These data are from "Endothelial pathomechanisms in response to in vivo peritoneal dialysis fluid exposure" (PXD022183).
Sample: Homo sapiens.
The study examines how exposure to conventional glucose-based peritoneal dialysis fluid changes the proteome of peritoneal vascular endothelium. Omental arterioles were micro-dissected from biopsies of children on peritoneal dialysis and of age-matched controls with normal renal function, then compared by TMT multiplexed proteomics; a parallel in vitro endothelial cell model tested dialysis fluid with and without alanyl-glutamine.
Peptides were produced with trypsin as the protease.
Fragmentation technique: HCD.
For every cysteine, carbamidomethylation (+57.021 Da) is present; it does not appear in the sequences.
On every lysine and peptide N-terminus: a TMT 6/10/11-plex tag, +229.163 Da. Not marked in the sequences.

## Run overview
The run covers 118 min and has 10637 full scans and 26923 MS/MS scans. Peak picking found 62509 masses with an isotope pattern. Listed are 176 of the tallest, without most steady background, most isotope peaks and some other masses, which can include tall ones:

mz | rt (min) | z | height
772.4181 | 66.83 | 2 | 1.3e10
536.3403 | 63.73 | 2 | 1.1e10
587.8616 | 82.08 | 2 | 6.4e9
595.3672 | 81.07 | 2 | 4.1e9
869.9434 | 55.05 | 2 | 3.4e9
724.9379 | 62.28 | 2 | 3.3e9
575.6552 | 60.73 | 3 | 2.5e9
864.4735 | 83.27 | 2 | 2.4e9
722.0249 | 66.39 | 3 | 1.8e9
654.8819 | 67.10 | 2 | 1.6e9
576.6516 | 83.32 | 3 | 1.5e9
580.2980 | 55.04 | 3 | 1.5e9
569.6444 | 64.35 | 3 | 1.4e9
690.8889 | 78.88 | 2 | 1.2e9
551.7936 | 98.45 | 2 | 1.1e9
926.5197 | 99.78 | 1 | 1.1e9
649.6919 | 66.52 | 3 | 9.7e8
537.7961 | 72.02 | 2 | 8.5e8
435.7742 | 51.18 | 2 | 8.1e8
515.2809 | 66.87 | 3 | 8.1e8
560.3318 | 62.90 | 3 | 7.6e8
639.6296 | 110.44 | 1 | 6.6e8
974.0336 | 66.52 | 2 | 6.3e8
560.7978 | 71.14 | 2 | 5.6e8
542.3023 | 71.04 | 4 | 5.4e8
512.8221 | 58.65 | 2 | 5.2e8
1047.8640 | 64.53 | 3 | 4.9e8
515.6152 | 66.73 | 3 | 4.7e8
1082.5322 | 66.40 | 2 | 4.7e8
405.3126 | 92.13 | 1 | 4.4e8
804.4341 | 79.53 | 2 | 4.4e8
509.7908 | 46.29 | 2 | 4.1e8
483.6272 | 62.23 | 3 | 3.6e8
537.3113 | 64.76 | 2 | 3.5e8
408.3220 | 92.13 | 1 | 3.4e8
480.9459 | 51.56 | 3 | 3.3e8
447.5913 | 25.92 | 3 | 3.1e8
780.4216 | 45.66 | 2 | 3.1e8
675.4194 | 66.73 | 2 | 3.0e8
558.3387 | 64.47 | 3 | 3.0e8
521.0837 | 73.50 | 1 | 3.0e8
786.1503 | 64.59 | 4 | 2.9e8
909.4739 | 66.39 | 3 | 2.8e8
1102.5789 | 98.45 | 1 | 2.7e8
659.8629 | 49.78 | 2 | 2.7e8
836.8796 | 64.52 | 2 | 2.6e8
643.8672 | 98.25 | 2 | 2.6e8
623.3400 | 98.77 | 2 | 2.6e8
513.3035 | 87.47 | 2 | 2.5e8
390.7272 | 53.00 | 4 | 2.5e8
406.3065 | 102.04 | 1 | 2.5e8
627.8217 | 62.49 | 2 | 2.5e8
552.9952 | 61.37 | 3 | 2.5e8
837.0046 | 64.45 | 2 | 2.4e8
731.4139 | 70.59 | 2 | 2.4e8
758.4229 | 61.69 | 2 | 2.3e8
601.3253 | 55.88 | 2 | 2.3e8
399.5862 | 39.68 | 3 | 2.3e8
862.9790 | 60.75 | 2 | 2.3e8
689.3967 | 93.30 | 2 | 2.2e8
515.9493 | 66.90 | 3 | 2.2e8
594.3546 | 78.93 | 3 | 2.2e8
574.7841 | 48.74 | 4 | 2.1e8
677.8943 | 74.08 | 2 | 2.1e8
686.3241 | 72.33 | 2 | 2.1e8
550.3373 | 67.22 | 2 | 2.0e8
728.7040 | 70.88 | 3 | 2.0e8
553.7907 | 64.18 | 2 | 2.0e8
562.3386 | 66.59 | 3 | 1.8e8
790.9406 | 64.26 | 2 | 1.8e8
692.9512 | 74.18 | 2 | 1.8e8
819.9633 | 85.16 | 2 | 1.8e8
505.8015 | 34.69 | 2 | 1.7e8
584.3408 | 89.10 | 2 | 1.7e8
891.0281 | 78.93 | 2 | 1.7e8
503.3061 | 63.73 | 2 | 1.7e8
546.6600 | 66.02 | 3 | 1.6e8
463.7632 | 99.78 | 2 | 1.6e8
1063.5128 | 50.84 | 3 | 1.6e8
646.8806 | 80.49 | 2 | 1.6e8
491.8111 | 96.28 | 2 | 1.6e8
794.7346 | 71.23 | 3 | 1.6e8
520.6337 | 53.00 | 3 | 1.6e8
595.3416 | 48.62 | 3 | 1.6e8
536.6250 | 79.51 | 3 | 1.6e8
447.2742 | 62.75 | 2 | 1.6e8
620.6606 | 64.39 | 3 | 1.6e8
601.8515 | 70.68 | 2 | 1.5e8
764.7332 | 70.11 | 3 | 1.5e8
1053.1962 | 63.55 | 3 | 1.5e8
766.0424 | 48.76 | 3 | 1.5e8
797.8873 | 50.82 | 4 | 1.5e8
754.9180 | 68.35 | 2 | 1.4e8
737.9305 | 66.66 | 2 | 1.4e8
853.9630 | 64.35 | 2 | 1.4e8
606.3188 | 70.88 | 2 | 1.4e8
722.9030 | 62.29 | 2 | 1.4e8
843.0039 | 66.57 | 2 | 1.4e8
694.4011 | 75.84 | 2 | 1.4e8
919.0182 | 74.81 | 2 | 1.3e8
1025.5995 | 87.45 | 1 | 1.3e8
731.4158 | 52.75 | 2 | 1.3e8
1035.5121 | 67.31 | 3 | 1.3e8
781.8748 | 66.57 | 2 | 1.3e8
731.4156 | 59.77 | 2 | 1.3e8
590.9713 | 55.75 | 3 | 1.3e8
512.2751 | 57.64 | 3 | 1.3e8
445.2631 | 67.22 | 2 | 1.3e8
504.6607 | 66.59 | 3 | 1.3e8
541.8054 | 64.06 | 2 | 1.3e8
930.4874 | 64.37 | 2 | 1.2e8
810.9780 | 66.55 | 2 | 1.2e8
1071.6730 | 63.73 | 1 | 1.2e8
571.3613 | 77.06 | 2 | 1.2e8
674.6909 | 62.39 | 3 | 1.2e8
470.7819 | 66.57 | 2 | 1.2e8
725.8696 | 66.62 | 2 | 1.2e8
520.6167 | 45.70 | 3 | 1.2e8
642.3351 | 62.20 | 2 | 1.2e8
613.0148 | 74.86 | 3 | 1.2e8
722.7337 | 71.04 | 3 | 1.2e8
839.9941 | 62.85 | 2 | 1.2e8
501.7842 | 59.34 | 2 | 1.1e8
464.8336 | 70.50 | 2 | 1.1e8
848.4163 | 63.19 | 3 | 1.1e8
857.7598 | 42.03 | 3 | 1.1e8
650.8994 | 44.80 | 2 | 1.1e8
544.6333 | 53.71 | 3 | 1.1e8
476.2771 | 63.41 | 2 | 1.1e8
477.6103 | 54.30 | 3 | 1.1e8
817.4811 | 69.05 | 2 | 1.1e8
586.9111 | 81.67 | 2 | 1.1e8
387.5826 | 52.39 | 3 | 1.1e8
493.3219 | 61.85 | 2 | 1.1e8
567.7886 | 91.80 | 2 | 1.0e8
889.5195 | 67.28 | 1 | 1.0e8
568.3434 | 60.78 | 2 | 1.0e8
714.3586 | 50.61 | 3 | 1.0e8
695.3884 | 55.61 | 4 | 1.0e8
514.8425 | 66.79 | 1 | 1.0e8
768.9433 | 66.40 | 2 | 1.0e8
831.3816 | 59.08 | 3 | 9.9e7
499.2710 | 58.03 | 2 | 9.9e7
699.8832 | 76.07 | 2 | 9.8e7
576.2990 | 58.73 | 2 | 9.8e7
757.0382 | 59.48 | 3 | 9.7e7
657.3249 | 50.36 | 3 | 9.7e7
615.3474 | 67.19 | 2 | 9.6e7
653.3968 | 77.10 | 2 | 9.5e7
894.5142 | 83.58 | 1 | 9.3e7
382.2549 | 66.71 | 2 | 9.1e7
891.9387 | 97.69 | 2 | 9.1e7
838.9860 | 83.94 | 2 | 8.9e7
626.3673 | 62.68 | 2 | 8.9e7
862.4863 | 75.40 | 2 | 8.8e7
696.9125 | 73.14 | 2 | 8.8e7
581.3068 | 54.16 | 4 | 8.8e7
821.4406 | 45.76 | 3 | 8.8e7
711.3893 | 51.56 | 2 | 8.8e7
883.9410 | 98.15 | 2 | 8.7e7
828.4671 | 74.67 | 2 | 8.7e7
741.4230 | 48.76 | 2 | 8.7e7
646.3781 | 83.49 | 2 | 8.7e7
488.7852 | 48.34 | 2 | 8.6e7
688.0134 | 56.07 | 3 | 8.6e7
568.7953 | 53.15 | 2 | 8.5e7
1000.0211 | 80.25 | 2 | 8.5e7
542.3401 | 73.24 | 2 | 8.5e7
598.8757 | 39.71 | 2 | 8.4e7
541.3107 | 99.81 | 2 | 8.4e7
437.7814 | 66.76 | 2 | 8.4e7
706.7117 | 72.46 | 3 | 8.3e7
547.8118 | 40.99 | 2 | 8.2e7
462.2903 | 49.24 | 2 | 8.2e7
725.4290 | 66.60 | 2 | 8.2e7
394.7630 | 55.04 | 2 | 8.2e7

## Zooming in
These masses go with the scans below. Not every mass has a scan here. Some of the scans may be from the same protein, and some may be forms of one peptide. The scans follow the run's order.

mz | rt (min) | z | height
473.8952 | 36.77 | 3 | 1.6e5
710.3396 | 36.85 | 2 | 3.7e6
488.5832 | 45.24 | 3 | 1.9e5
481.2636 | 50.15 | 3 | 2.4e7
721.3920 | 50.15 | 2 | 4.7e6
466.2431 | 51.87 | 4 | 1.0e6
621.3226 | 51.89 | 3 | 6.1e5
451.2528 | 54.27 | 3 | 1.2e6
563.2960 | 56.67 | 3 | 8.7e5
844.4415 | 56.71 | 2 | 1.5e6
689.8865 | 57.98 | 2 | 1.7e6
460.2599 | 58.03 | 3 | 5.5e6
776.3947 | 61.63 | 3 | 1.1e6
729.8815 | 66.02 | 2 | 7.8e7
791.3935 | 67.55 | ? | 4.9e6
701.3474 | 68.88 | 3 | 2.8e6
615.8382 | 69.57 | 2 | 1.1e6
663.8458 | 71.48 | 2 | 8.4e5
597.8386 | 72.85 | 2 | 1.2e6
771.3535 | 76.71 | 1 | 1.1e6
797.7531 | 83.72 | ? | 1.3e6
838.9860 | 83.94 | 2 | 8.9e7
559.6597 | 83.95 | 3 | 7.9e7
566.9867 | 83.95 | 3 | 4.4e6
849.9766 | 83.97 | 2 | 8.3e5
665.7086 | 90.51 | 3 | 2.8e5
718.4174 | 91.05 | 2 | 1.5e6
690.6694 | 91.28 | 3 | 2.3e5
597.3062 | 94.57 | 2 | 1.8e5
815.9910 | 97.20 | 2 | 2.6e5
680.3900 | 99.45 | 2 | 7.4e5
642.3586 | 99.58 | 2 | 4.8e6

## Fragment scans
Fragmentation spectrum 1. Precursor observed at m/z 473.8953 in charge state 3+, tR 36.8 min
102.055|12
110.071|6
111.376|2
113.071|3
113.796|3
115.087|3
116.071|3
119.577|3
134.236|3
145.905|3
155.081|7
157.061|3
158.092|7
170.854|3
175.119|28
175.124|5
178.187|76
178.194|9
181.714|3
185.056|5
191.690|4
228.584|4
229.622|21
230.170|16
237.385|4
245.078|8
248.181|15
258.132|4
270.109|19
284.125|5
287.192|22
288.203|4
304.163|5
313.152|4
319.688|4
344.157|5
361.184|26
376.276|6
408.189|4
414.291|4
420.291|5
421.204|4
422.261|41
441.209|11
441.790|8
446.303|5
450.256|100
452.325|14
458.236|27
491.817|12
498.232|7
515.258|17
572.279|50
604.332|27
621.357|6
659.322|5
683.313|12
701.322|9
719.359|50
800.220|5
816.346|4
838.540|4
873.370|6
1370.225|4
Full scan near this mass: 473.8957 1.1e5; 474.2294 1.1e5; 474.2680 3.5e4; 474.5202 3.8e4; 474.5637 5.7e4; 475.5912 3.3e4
Interpretation: GYPGDEGGPGER
Posterior probability: 0.99
Peak assignments: 102.055 is imm. E, 155.081 is PG internal, 158.092 is y1-NH3, 175.119 is y1, 229.622 is y4^2, 230.170 is tag ion, 245.078 is DE internal, 258.132 is y5^2, 270.109 is PGD internal, 284.125 is PGE internal, 287.192 is b1, 304.163 is y2, 344.157 is y3-NH3, 361.184 is y3, 422.261 is a2, 441.209 is y4-NH3, 450.256 is b2, 458.236 is y4, 498.232 is y5-NH3, 515.258 is y5, 572.279 is y6, 604.332 is b4, 683.313 is y7-H2O, 701.322 is y7, 719.359 is b5, 816.346 is y8, 873.370 is y9

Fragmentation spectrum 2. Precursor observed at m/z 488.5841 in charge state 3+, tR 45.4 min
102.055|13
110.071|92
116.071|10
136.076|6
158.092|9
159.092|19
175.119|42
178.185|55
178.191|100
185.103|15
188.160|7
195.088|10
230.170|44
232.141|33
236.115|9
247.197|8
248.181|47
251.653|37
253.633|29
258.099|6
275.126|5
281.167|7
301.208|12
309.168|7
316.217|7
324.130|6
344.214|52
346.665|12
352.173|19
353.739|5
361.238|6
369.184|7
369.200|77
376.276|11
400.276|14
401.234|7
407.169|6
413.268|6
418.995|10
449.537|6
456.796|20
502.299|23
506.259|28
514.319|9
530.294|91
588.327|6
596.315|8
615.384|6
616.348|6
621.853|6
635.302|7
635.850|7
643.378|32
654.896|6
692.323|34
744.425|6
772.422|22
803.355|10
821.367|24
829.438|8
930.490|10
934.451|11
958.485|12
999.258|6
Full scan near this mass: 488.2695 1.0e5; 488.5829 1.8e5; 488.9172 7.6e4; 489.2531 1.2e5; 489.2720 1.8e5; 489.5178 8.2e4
Interpretation: NWLEGEHHGR
Posterior probability: 0.99
Peak assignments: 102.055 is imm. E, 110.071 is imm. H, 158.092 is y1-NH3, 159.092 is imm. W, 175.119 is y1, 185.103 is y3^2, 195.088 is HG internal, 230.170 is tag ion, 232.141 is y2, 253.633 is y4^2, 275.126 is HH internal, 316.217 is a1, 324.130 is GEH internal, 344.214 is b1, 346.665 is y6^2, 352.173 is y3-NH3, 369.200 is y3, 502.299 is a2, 506.259 is y4, 530.294 is b2, 615.384 is a3, 635.302 is y5, 643.378 is b3, 692.323 is y6, 744.425 is a4, 772.422 is b4, 803.355 is y7-H2O, 821.367 is y7, 829.438 is b5, 930.490 is a6, 934.451 is y8, 958.485 is b6

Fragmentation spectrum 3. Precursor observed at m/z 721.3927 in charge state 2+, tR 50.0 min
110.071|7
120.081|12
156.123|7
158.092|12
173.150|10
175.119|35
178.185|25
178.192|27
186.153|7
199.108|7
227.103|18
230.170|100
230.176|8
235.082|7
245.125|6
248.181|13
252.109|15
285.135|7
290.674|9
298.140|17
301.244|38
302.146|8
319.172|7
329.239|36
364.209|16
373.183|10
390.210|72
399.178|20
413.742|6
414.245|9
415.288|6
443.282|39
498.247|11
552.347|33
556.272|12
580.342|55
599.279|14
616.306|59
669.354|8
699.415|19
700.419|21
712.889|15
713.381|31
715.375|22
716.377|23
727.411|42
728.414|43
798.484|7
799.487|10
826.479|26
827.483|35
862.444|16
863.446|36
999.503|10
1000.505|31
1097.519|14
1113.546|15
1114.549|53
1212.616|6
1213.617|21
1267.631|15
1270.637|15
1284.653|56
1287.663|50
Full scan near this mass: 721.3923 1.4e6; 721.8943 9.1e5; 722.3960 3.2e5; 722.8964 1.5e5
Interpretation: VNHFVPEAGSR
Posterior probability: 0.99
Peak assignments: 110.071 is imm. H, 120.081 is imm. F, 158.092 is y1-NH3, 175.119 is y1, 199.108 is PE-CO internal, 227.103 is PE internal, 230.170 is tag ion, 245.125 is y2-NH3, 252.109 is NH internal, 285.135 is HF internal, 298.140 is PEA internal, 301.244 is a1, 302.146 is y3-NH3, 319.172 is y3, 329.239 is b1, 373.183 is y4-NH3, 390.210 is y4, 399.178 is NHF internal, 413.742 is b5^2, 415.288 is a2, 443.282 is b2, 498.247 is NHFV internal, 552.347 is a3, 580.342 is b3, 599.279 is y6-NH3, 616.306 is y6, 699.415 is a4, 715.375 is y7, 727.411 is b4, 798.484 is a5, 826.479 is b5, 862.444 is y8, 999.503 is y9, 1113.546 is y10

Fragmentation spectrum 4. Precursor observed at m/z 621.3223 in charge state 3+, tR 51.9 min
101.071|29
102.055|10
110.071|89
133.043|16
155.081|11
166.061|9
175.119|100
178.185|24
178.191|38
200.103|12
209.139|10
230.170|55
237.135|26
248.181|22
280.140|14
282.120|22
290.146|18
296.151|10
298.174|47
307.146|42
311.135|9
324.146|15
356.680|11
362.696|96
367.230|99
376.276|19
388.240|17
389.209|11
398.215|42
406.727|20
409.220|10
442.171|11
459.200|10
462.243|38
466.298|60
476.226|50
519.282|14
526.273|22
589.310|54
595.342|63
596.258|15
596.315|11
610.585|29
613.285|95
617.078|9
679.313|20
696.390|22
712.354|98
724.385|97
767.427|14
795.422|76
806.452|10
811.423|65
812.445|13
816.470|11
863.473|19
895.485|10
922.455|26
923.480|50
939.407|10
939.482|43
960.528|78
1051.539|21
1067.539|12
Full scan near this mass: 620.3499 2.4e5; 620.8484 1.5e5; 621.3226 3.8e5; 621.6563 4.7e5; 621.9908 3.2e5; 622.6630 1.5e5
Interpretation: HVEEAQQVVHWDR
Posterior probability: 0.99
Peak assignments: 101.071 is imm. Q, 102.055 is imm. E, 110.071 is imm. H, 175.119 is y1, 200.103 is AQ internal, 209.139 is VH-CO internal, 230.170 is tag ion, 237.135 is VH internal, 290.146 is y2, 296.151 is HW-CO internal, 298.174 is b3^2, 307.146 is y4^2, 324.146 is HW internal, 356.680 is y5^2, 362.696 is b4^2, 367.230 is b1, 389.209 is b5-H2O^2, 398.215 is b5^2, 459.200 is y3-NH3, 462.243 is b6^2, 466.298 is b2, 476.226 is y3, 526.273 is b7^2, 595.342 is b3, 596.258 is y4-NH3, 613.285 is y4, 696.390 is a4, 712.354 is y5, 724.385 is b4, 767.427 is a5, 795.422 is b5, 811.423 is y6, 895.485 is a6, 922.455 is y7-NH3, 923.480 is b6, 939.482 is y7, 1051.539 is b7, 1067.539 is y8

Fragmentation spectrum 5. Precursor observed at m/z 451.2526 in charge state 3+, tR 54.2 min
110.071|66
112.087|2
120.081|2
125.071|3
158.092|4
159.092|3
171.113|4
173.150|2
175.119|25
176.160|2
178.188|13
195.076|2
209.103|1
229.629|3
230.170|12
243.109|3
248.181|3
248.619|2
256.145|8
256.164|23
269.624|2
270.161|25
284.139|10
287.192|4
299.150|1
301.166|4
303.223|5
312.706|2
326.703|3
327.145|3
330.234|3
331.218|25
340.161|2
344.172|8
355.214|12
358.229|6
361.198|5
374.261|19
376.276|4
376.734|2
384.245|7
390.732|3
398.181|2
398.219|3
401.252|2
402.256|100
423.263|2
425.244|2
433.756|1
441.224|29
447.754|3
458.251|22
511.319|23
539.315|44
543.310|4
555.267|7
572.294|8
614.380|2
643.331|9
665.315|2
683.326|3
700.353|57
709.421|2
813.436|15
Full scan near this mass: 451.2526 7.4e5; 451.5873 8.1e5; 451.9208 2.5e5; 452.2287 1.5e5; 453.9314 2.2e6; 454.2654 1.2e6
Interpretation: TAHLGANPWR
Posterior probability: 0.99
Peak assignments: 110.071 is imm. H, 112.087 is imm. R-NH3, 158.092 is y1-NH3, 159.092 is imm. W, 171.113 is LG internal, 175.119 is y1, 209.103 is AH internal, 229.629 is y3^2, 230.170 is tag ion, 243.109 is GAN internal, 256.145 is PW-CO internal, 270.161 is b3^2, 284.139 is PW internal, 303.223 is a1, 326.703 is b4^2, 331.218 is b1, 340.161 is GANP internal, 344.172 is y2-NH3, 355.214 is b5^2, 361.198 is y2, 374.261 is a2, 384.245 is b2-H2O, 390.732 is b6^2, 398.181 is NPW internal, 402.256 is b2, 441.224 is y3-NH3, 447.754 is b7^2, 458.251 is y3, 511.319 is a3, 539.315 is b3, 555.267 is y4-NH3, 572.294 is y4, 643.331 is y5, 683.326 is y6-NH3, 700.353 is y6, 709.421 is b5, 813.436 is y7

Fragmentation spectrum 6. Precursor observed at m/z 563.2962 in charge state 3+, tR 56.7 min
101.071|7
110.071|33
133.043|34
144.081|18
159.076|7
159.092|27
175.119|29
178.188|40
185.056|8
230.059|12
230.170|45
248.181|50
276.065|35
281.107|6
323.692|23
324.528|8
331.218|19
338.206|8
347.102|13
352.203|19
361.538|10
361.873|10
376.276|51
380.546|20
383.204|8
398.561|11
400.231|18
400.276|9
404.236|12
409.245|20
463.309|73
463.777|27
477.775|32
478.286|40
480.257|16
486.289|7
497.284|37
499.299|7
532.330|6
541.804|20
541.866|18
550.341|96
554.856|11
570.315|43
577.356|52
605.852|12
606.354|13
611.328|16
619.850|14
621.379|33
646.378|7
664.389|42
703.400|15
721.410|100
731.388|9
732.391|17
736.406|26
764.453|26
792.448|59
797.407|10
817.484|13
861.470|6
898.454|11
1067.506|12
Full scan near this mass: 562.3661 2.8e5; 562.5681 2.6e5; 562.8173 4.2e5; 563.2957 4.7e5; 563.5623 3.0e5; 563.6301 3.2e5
Interpretation: TFVSGACDASSK
Posterior probability: 0.99
Peak assignments: 133.043 is imm. C(cam), 159.076 is AS internal, 230.170 is tag ion, 276.065 is CD internal, 331.218 is b1, 347.102 is ACD internal, 376.276 is y1, 463.309 is y2, 478.286 is b2, 532.330 is y3-H2O, 550.341 is y3, 577.356 is b3, 621.379 is y4, 646.378 is b4-H2O, 664.389 is b4, 703.400 is b5-H2O, 721.410 is b5, 736.406 is y5, 764.453 is a6, 792.448 is b6, 1067.506 is b8

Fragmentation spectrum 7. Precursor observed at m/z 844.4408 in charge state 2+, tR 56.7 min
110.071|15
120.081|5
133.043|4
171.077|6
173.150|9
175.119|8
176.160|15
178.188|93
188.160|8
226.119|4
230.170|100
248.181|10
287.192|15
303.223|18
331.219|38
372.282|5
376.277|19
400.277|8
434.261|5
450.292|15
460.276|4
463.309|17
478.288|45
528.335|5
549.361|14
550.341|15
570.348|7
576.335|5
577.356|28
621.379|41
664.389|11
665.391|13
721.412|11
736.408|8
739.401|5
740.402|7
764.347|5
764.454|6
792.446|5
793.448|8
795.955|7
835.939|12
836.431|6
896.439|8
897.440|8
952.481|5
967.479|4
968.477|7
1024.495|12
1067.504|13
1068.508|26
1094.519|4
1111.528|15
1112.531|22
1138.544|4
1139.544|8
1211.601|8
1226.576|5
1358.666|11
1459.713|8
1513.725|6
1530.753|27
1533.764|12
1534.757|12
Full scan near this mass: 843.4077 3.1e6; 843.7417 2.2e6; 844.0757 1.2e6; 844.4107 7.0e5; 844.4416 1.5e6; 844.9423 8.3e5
The same neutral mass as scan 6, at another charge and at about the same time. The peaks in common include that scan's b5, b6, b8, y1, y2, y3, y4 and y5.
Interpretation: TFVSGACDASSK
Posterior probability: 0.99
Peak assignments: 120.081 is imm. F, 133.043 is imm. C(cam), 230.170 is tag ion, 303.223 is a1, 331.219 is b1, 376.277 is y1, 450.292 is a2, 460.276 is b2-H2O, 463.309 is y2, 478.288 is b2, 549.361 is a3, 550.341 is y3, 577.356 is b3, 621.379 is y4, 664.389 is b4, 721.412 is b5, 736.408 is y5, 764.454 is a6, 792.446 is b6, 896.439 is y6, 897.440 is y6 isotope, 952.481 is b7, 967.479 is y7, 1024.495 is y8, 1067.504 is b8, 1111.528 is y9, 1138.544 is b9

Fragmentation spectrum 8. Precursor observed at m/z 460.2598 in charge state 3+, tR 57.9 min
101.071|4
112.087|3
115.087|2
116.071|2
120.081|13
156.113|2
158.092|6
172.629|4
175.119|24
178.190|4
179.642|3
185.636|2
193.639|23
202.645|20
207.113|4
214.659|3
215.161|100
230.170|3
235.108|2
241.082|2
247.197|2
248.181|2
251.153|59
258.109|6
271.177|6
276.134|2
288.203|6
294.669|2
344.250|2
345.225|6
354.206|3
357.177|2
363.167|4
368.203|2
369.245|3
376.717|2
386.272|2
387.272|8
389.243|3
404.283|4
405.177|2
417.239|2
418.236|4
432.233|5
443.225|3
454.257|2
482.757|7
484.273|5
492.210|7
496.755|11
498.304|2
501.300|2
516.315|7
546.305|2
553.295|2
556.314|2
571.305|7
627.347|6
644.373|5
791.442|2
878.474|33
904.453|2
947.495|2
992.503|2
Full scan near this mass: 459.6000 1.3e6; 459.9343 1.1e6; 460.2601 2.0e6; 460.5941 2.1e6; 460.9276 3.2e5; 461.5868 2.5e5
Interpretation: RDSFQEVLR
Posterior probability: 0.99
Peak assignments: 101.071 is imm. Q, 112.087 is imm. R-NH3, 120.081 is imm. F, 158.092 is y1-NH3, 175.119 is y1, 193.639 is b1^2, 207.113 is SF-CO internal, 230.170 is tag ion, 235.108 is SF internal, 251.153 is b2^2, 258.109 is QE internal, 271.177 is y2-NH3, 276.134 is FQ internal, 288.203 is y2, 294.669 is b3^2, 357.177 is QEV internal, 363.167 is SFQ internal, 368.203 is b4^2, 386.272 is b1, 387.272 is y3, 405.177 is FQE internal, 432.233 is b5^2, 454.257 is parent-H2O^3, 484.273 is b2-NH3, 492.210 is SFQE internal, 496.755 is b6^2, 498.304 is y4-H2O, 501.300 is b2, 516.315 is y4, 571.305 is b3-NH3, 627.347 is y5-NH3, 644.373 is y5, 791.442 is y6, 878.474 is y7, 992.503 is b6

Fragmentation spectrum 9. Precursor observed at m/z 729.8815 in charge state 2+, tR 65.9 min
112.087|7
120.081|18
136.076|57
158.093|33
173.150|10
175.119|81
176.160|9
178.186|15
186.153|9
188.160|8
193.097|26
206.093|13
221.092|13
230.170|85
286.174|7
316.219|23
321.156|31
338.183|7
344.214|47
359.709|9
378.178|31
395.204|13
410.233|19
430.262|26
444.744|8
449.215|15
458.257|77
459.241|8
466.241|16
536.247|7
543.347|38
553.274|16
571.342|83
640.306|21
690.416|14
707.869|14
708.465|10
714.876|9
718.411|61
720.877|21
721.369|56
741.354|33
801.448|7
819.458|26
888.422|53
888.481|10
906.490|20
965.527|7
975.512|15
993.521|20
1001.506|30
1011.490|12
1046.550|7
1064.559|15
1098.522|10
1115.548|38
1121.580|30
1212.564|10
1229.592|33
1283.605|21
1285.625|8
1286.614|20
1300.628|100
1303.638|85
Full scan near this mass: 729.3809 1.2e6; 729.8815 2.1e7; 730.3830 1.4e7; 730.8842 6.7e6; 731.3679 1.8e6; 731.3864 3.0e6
Interpretation: NNLFTSSAGYR
Posterior probability: 0.99
Peak assignments: 112.087 is imm. R-NH3, 120.081 is imm. F, 136.076 is imm. Y, 158.093 is y1-NH3, 175.119 is y1, 193.097 is GY-CO internal, 221.092 is GY internal, 230.170 is tag ion, 316.219 is a1, 321.156 is y2-NH3, 338.183 is y2, 344.214 is b1, 378.178 is y3-NH3, 395.204 is y3, 430.262 is a2, 449.215 is y4-NH3, 458.257 is b2, 466.241 is y4, 536.247 is y5-NH3, 543.347 is a3, 553.274 is y5, 571.342 is b3, 640.306 is y6, 690.416 is a4, 718.411 is b4, 720.877 is parent-H2O^2, 721.369 is parent-NH3^2, 741.354 is y7, 801.448 is b5-H2O, 819.458 is b5, 888.422 is y8, 888.481 is b6-H2O, 906.490 is b6, 965.527 is a7, 975.512 is b7-H2O, 993.521 is b7, 1001.506 is y9, 1046.550 is b8-H2O, 1064.559 is b8, 1098.522 is y10-NH3, 1115.548 is y10, 1121.580 is b9

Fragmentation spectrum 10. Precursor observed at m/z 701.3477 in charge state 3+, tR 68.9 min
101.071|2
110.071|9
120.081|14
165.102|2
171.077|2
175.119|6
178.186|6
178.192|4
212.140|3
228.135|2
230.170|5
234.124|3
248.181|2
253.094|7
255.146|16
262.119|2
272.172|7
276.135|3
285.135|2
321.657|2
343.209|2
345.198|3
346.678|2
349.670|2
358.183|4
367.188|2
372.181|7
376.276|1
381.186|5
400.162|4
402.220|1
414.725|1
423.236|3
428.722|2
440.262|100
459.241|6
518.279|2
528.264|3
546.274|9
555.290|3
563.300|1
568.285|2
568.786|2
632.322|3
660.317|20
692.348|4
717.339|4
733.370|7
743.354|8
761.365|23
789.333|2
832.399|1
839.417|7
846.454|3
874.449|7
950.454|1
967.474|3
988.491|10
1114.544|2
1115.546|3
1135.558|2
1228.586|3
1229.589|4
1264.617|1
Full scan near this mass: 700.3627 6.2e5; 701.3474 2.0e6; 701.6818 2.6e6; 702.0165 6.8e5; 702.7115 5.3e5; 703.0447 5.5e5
Interpretation: N(deam)GGSNTLNFQFHDPAPR
Posterior probability: 0.99
Peak assignments: 101.071 is imm. Q, 110.071 is imm. H, 120.081 is imm. F, 175.119 is y1, 228.135 is LN internal, 230.170 is tag ion, 234.124 is NF-CO internal, 253.094 is HD internal, 255.146 is y2-NH3, 262.119 is NF internal, 272.172 is y2, 276.135 is FQ internal, 285.135 is FH internal, 343.209 is y3, 345.198 is b1, 346.678 is y6^2, 400.162 is FHD internal, 402.220 is b2, 423.236 is y4-NH3, 440.262 is y4, 459.241 is b3, 518.279 is a4, 528.264 is b4-H2O, 546.274 is b4, 555.290 is y5, 632.322 is a5, 660.317 is b5, 692.348 is y6, 733.370 is a6, 743.354 is b6-H2O, 761.365 is b6, 839.417 is y7, 846.454 is a7, 874.449 is b7, 950.454 is y8-NH3, 967.474 is y8, 988.491 is b8, 1114.544 is y9, 1135.558 is b9, 1228.586 is y10

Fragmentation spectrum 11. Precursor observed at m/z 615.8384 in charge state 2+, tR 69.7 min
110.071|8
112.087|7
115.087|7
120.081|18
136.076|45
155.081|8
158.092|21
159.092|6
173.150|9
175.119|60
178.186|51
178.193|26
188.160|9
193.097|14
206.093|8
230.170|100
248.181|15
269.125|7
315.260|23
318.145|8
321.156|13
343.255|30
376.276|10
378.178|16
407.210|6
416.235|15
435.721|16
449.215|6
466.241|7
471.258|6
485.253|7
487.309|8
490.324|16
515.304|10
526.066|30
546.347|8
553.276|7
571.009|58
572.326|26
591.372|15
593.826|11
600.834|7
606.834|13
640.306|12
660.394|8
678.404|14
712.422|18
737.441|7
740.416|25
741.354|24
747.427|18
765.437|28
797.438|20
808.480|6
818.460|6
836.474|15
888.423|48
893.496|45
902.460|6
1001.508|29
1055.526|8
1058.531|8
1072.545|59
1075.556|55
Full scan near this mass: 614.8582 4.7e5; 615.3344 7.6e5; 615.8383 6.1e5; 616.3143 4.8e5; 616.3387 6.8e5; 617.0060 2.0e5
Compared with scan 9, the neutral mass is about 228.09 Da lighter. Recurring here: that scan's y1, y4, y5, y6, y7 and y8. Moved by the same mass: that scan's b3 to 343.255 (b1 here), b4 to 490.324 (b2 here), b5 to 591.372 (b3 here), b6 to 678.404 (b4 here), b7 to 765.437 (b5 here).
Interpretation: LFTSSAGYR
Posterior probability: 0.99
Peak assignments: 112.087 is imm. R-NH3, 120.081 is imm. F, 136.076 is imm. Y, 158.092 is y1-NH3, 175.119 is y1, 230.170 is tag ion, 315.260 is a1, 321.156 is y2-NH3, 343.255 is b1, 378.178 is y3-NH3, 449.215 is y4-NH3, 466.241 is y4, 490.324 is b2, 553.276 is y5, 591.372 is b3, 606.834 is parent-H2O^2, 640.306 is y6, 660.394 is b4-H2O, 678.404 is b4, 737.441 is a5, 741.354 is y7, 747.427 is b5-H2O, 765.437 is b5, 808.480 is a6, 818.460 is b6-H2O, 836.474 is b6, 888.423 is y8, 893.496 is b7

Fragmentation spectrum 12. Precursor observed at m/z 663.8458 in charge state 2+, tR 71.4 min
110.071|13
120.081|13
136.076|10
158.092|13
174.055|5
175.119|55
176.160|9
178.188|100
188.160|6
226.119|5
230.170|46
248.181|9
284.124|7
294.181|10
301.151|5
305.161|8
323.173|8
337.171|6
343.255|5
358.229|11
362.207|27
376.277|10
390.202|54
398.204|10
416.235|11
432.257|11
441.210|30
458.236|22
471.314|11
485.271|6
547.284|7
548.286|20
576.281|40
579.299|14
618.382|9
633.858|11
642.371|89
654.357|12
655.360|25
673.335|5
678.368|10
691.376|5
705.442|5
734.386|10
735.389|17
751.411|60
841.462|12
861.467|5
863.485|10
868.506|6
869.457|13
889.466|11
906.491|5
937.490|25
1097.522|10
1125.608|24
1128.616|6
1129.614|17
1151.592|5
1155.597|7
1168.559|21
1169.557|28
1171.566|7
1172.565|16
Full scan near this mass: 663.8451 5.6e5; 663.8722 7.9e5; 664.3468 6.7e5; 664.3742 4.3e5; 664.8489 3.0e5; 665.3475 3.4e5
Interpretation: CWPPVPGER
Posterior probability: 0.98
Peak assignments: 158.092 is y1-NH3, 175.119 is y1, 230.170 is tag ion, 284.124 is PGE internal, 294.181 is PPV internal, 362.207 is a1, 390.202 is b1, 441.210 is y4-NH3, 458.236 is y4, 548.286 is a2, 576.281 is b2, 654.357 is y6, 673.335 is b3, 734.386 is y7-NH3, 751.411 is y7, 841.462 is a5, 869.457 is b5, 937.490 is y8

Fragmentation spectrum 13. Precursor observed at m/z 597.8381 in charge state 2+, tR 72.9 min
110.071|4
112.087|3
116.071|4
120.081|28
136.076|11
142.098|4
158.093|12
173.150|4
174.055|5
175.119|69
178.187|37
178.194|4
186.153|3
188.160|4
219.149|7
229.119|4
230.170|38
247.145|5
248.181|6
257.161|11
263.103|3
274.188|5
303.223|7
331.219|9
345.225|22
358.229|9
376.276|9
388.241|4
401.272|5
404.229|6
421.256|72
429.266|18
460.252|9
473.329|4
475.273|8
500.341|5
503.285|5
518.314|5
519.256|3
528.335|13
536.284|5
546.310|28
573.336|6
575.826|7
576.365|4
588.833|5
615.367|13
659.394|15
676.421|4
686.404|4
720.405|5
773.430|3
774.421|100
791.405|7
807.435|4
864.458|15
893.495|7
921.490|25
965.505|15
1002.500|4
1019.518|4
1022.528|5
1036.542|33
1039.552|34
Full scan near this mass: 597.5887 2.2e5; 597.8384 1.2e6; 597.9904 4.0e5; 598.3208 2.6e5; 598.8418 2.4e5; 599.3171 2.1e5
Interpretation: TGSALDFVR
Posterior probability: 0.99
Peak assignments: 112.087 is imm. R-NH3, 120.081 is imm. F, 158.093 is y1-NH3, 175.119 is y1, 219.149 is FV-CO internal, 229.119 is LD internal, 230.170 is tag ion, 247.145 is FV internal, 257.161 is y2-NH3, 263.103 is DF internal, 274.188 is y2, 303.223 is a1, 331.219 is b1, 388.241 is b2, 421.256 is y3, 475.273 is b3, 518.314 is a4, 519.256 is y4-NH3, 536.284 is y4, 546.310 is b4, 588.833 is parent-H2O^2, 659.394 is b5, 720.405 is y6, 774.421 is b6, 807.435 is y7, 864.458 is y8, 893.495 is a7, 921.490 is b7

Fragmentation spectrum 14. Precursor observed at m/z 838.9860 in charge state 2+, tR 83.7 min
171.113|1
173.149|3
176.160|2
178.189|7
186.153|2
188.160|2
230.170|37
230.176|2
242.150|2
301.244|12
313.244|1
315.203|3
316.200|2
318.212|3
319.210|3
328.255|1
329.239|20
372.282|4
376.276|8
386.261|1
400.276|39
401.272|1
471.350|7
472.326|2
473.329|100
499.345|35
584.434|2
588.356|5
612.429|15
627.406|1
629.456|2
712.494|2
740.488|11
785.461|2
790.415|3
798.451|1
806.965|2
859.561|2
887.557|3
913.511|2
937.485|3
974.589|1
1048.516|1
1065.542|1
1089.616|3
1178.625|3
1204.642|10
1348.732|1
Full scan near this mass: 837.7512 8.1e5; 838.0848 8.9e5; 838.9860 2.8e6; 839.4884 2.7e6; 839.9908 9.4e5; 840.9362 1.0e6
Interpretation: VAVIQFSDDPK
Posterior probability: 0.99
Peak assignments: 171.113 is AV internal, 230.170 is tag ion, 242.150 is IQ internal, 301.244 is a1, 329.239 is b1, 372.282 is a2, 376.276 is y1, 400.276 is b2, 471.350 is a3, 473.329 is y2, 499.345 is b3, 584.434 is a4, 588.356 is y3, 612.429 is b4, 712.494 is a5, 740.488 is b5, 790.415 is y5, 859.561 is a6, 887.557 is b6, 937.485 is y6, 974.589 is b7, 1048.516 is y7-NH3, 1065.542 is y7, 1089.616 is b8, 1178.625 is y8, 1204.642 is b9, 1348.732 is y10

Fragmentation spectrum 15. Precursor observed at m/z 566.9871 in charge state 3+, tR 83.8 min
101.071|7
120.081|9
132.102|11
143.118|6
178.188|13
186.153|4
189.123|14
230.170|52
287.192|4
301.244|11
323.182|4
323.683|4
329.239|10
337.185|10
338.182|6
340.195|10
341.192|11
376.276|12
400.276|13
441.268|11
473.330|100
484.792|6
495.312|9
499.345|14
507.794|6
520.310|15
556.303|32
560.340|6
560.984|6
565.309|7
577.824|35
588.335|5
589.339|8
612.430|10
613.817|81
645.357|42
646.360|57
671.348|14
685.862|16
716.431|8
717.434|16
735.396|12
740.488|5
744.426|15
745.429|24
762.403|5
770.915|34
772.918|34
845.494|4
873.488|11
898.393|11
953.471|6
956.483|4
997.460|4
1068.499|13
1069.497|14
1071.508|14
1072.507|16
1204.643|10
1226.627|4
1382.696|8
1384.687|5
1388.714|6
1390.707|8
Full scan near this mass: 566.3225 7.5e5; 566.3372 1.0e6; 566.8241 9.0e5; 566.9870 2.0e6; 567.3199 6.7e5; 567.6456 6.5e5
Compared with scan 14, the neutral mass is about 21.98 Da heavier. The peaks in common include that scan's b1, b2, b3, b4, b5, y1 and y2. Moved by the same mass: scan 14's b9 to 1226.627.
Interpretation: VAVIQFSDDPK with a sodium ion in place of a proton (+21.982 Da); the site is not settled
Posterior probability: 0.90
Peak assignments: 101.071 is imm. Q, 120.081 is imm. F, 230.170 is tag ion, 301.244 is a1, 329.239 is b1, 376.276 is y1, 400.276 is b2, 473.330 is y2, 499.345 is b3, 560.984 is parent-H2O^3, 612.430 is b4, 685.862 is y10^2, 740.488 is b5, 1226.627 is b9

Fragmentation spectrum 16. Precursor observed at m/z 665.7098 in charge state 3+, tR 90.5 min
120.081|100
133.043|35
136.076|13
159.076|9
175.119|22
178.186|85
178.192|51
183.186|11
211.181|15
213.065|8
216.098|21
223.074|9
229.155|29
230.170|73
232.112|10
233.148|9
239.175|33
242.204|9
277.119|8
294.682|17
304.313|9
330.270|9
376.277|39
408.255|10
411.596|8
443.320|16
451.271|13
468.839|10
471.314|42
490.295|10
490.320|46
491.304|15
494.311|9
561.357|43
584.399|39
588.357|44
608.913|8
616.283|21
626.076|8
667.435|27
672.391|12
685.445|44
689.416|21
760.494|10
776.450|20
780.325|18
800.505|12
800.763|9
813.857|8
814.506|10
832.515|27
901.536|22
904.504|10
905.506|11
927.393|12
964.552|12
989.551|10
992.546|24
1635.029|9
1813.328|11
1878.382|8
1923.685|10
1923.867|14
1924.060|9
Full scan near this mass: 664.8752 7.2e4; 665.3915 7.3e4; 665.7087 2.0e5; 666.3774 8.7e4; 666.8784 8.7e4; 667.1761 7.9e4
Interpretation: AGILTFCVGASQANK
Posterior probability: 0.99
Peak assignments: 120.081 is imm. F, 133.043 is imm. C(cam), 216.098 is GAS internal, 230.170 is tag ion, 376.277 is y1, 443.320 is a3, 471.314 is b3, 490.320 is y2, 561.357 is y3, 584.399 is b4, 667.435 is b5-H2O, 672.391 is y4-NH3, 685.445 is b5, 689.416 is y4, 776.450 is y5, 814.506 is b6-H2O, 832.515 is b6, 904.504 is y7, 905.506 is y7 isotope, 964.552 is a7, 992.546 is b7

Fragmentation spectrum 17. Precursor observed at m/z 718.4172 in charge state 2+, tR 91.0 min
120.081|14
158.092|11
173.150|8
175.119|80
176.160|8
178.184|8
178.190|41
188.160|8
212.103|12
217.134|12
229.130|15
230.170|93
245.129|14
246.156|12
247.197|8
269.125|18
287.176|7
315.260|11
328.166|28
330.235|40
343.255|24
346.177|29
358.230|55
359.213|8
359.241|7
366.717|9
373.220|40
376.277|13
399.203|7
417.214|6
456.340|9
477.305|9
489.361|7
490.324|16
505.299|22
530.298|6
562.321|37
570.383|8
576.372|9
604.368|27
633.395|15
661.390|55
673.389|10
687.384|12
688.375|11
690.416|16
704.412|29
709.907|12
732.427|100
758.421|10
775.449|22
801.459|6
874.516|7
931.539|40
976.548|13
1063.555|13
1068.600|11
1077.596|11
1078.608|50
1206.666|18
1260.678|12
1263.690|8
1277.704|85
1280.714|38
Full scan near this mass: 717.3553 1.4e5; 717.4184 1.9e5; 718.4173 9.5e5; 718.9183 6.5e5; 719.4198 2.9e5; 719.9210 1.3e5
Interpretation: QFGVAPFTIAR
Posterior probability: 0.99
Peak assignments: 120.081 is imm. F, 158.092 is y1-NH3, 175.119 is y1, 217.134 is PF-CO internal, 229.130 is y2-NH3, 230.170 is tag ion, 245.129 is PF internal, 246.156 is y2, 328.166 is PFT-H2O internal, 330.235 is a1, 346.177 is PFT internal, 358.230 is b1, 359.241 is y3, 417.214 is APFT internal, 477.305 is a2, 505.299 is b2, 530.298 is PFTIA internal, 562.321 is b3, 633.395 is a4, 661.390 is b4, 687.384 is y6-NH3, 704.412 is y6, 709.907 is parent-NH3^2, 732.427 is b5, 758.421 is y7-NH3, 775.449 is y7, 874.516 is y8, 931.539 is y9, 976.548 is b7, 1077.596 is b8, 1078.608 is y10

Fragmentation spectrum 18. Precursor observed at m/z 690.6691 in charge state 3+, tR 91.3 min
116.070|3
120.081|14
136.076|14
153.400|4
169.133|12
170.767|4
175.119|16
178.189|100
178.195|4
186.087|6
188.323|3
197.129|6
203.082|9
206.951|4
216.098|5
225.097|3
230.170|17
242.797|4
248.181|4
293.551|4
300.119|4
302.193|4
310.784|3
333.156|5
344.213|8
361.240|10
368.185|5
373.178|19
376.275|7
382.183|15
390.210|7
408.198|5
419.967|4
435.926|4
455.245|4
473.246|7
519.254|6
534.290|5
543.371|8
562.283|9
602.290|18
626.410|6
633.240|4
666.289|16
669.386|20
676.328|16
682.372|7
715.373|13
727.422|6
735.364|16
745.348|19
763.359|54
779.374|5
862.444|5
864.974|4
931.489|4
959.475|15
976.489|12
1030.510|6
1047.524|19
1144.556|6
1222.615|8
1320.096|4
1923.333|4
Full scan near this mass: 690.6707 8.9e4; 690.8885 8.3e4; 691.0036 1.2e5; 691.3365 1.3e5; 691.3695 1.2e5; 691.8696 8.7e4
Interpretation: NW(diox)NSPVANFIM(ox)ESQR
Posterior probability: 0.90
Peak assignments: 120.081 is imm. F, 175.119 is y1, 230.170 is tag ion, 333.156 is ANF internal, 344.213 is b1, 373.178 is y3-NH3, 390.210 is y3, 408.198 is FIM(ox) internal, 519.254 is y4, 534.290 is a2, 562.283 is b2, 602.290 is y5-CH4SO, 666.289 is y5, 676.328 is b3, 715.373 is y6-CH4SO, 735.364 is a4, 745.348 is b4-H2O, 763.359 is b4, 779.374 is y6, 862.444 is y7-CH4SO, 931.489 is a6, 959.475 is b6, 976.489 is y8-CH4SO, 1030.510 is b7, 1047.524 is y9-CH4SO, 1144.556 is b8

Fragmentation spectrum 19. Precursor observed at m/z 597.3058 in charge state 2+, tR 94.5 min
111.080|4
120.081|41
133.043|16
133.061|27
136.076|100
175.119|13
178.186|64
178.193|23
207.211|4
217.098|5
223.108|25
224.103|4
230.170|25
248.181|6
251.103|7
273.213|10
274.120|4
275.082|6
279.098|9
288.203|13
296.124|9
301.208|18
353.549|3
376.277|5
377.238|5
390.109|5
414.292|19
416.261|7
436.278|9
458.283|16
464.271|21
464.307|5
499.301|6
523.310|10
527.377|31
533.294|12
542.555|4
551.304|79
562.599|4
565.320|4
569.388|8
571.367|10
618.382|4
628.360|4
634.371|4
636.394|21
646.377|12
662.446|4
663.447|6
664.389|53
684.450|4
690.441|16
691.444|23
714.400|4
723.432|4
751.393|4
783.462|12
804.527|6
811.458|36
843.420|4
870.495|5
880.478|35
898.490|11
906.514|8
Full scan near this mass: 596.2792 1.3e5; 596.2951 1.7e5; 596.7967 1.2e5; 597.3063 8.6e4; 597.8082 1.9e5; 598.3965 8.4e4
Interpretation: none found

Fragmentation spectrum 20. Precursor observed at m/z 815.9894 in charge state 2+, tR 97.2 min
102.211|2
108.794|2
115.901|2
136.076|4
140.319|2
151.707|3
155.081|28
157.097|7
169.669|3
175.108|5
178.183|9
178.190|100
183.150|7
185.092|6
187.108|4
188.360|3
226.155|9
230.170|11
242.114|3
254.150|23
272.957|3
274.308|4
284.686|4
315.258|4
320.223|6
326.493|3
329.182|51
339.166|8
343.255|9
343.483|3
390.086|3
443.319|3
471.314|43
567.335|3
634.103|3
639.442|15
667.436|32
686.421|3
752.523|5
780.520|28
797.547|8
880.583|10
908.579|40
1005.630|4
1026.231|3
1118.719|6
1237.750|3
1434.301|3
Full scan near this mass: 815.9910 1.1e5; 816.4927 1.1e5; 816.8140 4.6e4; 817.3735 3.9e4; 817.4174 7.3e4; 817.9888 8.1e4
Interpretation: LQPVLQPLPSPGVG
Posterior probability: 0.99
Peak assignments: 155.081 is PG internal, 157.097 is y2-H2O, 175.108 is y2, 185.092 is PS internal, 230.170 is tag ion, 242.114 is SPG internal, 254.150 is PGV internal, 315.258 is a1, 329.182 is y4, 339.166 is PSPG internal, 343.255 is b1, 443.319 is a2, 471.314 is b2, 639.442 is a4, 667.436 is b4, 752.523 is a5, 780.520 is b5, 880.583 is a6, 908.579 is b6, 1005.630 is b7, 1118.719 is b8

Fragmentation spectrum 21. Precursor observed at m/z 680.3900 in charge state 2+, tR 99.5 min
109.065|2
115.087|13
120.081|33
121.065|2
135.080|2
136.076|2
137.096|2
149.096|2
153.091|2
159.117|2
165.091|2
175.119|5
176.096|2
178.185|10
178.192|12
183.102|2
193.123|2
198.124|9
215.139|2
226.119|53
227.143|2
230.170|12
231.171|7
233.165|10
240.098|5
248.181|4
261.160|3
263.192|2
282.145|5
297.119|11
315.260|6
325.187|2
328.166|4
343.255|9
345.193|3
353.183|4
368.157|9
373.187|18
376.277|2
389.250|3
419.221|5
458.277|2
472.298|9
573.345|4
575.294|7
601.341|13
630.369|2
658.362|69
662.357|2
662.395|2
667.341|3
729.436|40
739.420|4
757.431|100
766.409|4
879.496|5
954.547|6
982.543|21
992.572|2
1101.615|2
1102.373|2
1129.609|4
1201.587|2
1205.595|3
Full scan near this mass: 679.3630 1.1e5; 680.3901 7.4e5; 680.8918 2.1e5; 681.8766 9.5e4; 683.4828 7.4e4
Interpretation: IEEGVPQFLV
Posterior probability: 0.99
Peak assignments: 120.081 is imm. F, 198.124 is PQ-CO internal, 226.119 is PQ internal, 230.170 is tag ion, 231.171 is y2, 233.165 is FL-CO internal, 261.160 is FL internal, 315.260 is a1, 325.187 is VPQ internal, 343.255 is b1, 373.187 is PQF internal, 472.298 is b2, 573.345 is a3, 601.341 is b3, 630.369 is a4, 658.362 is b4, 729.436 is a5, 739.420 is b5-H2O, 757.431 is b5, 954.547 is a7, 982.543 is b7, 1101.615 is a8, 1129.609 is b8

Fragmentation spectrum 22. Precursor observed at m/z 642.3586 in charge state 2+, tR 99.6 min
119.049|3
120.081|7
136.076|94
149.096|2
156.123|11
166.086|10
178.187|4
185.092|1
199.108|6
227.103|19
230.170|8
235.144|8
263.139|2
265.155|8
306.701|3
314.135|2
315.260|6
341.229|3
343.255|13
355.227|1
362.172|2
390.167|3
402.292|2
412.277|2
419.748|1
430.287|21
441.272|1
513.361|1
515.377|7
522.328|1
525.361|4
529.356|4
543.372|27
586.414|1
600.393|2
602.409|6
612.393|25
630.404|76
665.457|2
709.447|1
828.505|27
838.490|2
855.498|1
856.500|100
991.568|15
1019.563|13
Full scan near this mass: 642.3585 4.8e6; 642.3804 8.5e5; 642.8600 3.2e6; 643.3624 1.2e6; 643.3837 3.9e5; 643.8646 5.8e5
Interpretation: ISLSPEYVF
Posterior probability: 0.99
Peak assignments: 120.081 is imm. F, 136.076 is imm. Y, 166.086 is y1, 185.092 is SP internal, 199.108 is PE-CO internal, 227.103 is PE internal, 230.170 is tag ion, 235.144 is YV-CO internal, 263.139 is YV internal, 265.155 is y2, 314.135 is SPE internal, 315.260 is a1, 343.255 is b1, 390.167 is PEY internal, 402.292 is a2, 412.277 is b2-H2O, 430.287 is b2, 515.377 is a3, 525.361 is b3-H2O, 543.372 is b3, 602.409 is a4, 612.393 is b4-H2O, 630.404 is b4, 709.447 is b5-H2O, 828.505 is a6, 838.490 is b6-H2O, 856.500 is b6, 991.568 is a7, 1019.563 is b7

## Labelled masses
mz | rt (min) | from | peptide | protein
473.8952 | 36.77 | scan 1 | GYPGDEGGPGER | COL6A3
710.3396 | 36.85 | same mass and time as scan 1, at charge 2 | GYPGDEGGPGER | COL6A3
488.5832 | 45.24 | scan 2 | NWLEGEHHGR | SORBS3
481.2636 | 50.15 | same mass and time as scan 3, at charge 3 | VNHFVPEAGSR | COL6A3
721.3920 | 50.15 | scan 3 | VNHFVPEAGSR | COL6A3
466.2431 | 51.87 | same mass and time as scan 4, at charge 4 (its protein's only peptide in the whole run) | HVEEAQQVVHWDR | MXRA8 (rests on one peptide)
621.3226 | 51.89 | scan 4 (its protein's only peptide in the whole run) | HVEEAQQVVHWDR | MXRA8 (rests on one peptide)
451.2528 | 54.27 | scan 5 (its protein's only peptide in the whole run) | TAHLGANPWR | GP1BB (rests on one peptide)
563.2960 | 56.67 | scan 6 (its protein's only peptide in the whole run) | TFVSGACDASSK | GNB4 (rests on one peptide)
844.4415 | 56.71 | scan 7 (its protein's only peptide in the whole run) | TFVSGACDASSK | GNB4 (rests on one peptide)
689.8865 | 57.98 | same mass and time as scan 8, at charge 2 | RDSFQEVLR | COL6A3
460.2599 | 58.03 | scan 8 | RDSFQEVLR | COL6A3
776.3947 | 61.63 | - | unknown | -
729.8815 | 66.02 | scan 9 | NNLFTSSAGYR | COL6A3
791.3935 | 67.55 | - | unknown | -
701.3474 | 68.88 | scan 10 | N(deam)GGSNTLNFQFHDPAPR | SORBS3
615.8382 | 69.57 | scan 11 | LFTSSAGYR | COL6A3
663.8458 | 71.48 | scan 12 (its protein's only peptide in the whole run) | CWPPVPGER | GGT5 (rests on one peptide)
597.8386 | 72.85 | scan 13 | TGSALDFVR | COL6A3
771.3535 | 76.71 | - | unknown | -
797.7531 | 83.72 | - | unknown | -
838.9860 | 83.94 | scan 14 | VAVIQFSDDPK | COL6A3
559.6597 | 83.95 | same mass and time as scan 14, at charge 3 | VAVIQFSDDPK | COL6A3
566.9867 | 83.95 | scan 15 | VAVIQFSDDPK with a sodium ion in place of a proton (+21.982 Da); the site is not settled | COL6A3
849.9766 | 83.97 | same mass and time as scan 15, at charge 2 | VAVIQFSDDPK with a sodium ion in place of a proton (+21.982 Da); the site is not settled | COL6A3
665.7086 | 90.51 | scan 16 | AGILTFCVGASQANK | COL6A3
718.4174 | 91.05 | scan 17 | QFGVAPFTIAR | COL6A3
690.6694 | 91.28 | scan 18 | NW(diox)NSPVANFIM(ox)ESQR | DARS2
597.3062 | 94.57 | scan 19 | unknown | -
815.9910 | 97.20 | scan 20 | LQPVLQPLPSPGVG | COL6A3
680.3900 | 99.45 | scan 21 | IEEGVPQFLV | COL6A3
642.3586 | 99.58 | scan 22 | ISLSPEYVF | COL6A3

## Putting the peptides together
- Scans 1, 3, 8, 9, 11, 13, 14, 15, 16, 17, 20, 21 and 22: 12 peptides of Collagen alpha-3(VI) chain (COL6A3, P12111). These scans cover residues 525-544, 769-783, 1216-1229, 1271-1281, 1332-1341, 1361-1371, 1381-1389, 1652-1660, 1728-1738 and 2062-2073 of its 3177 residues.
- Scans 2 and 10: 2 peptides of Vinexin (SORBS3, O60504). These scans cover residues 40-56 and 416-425 of its 671 residues.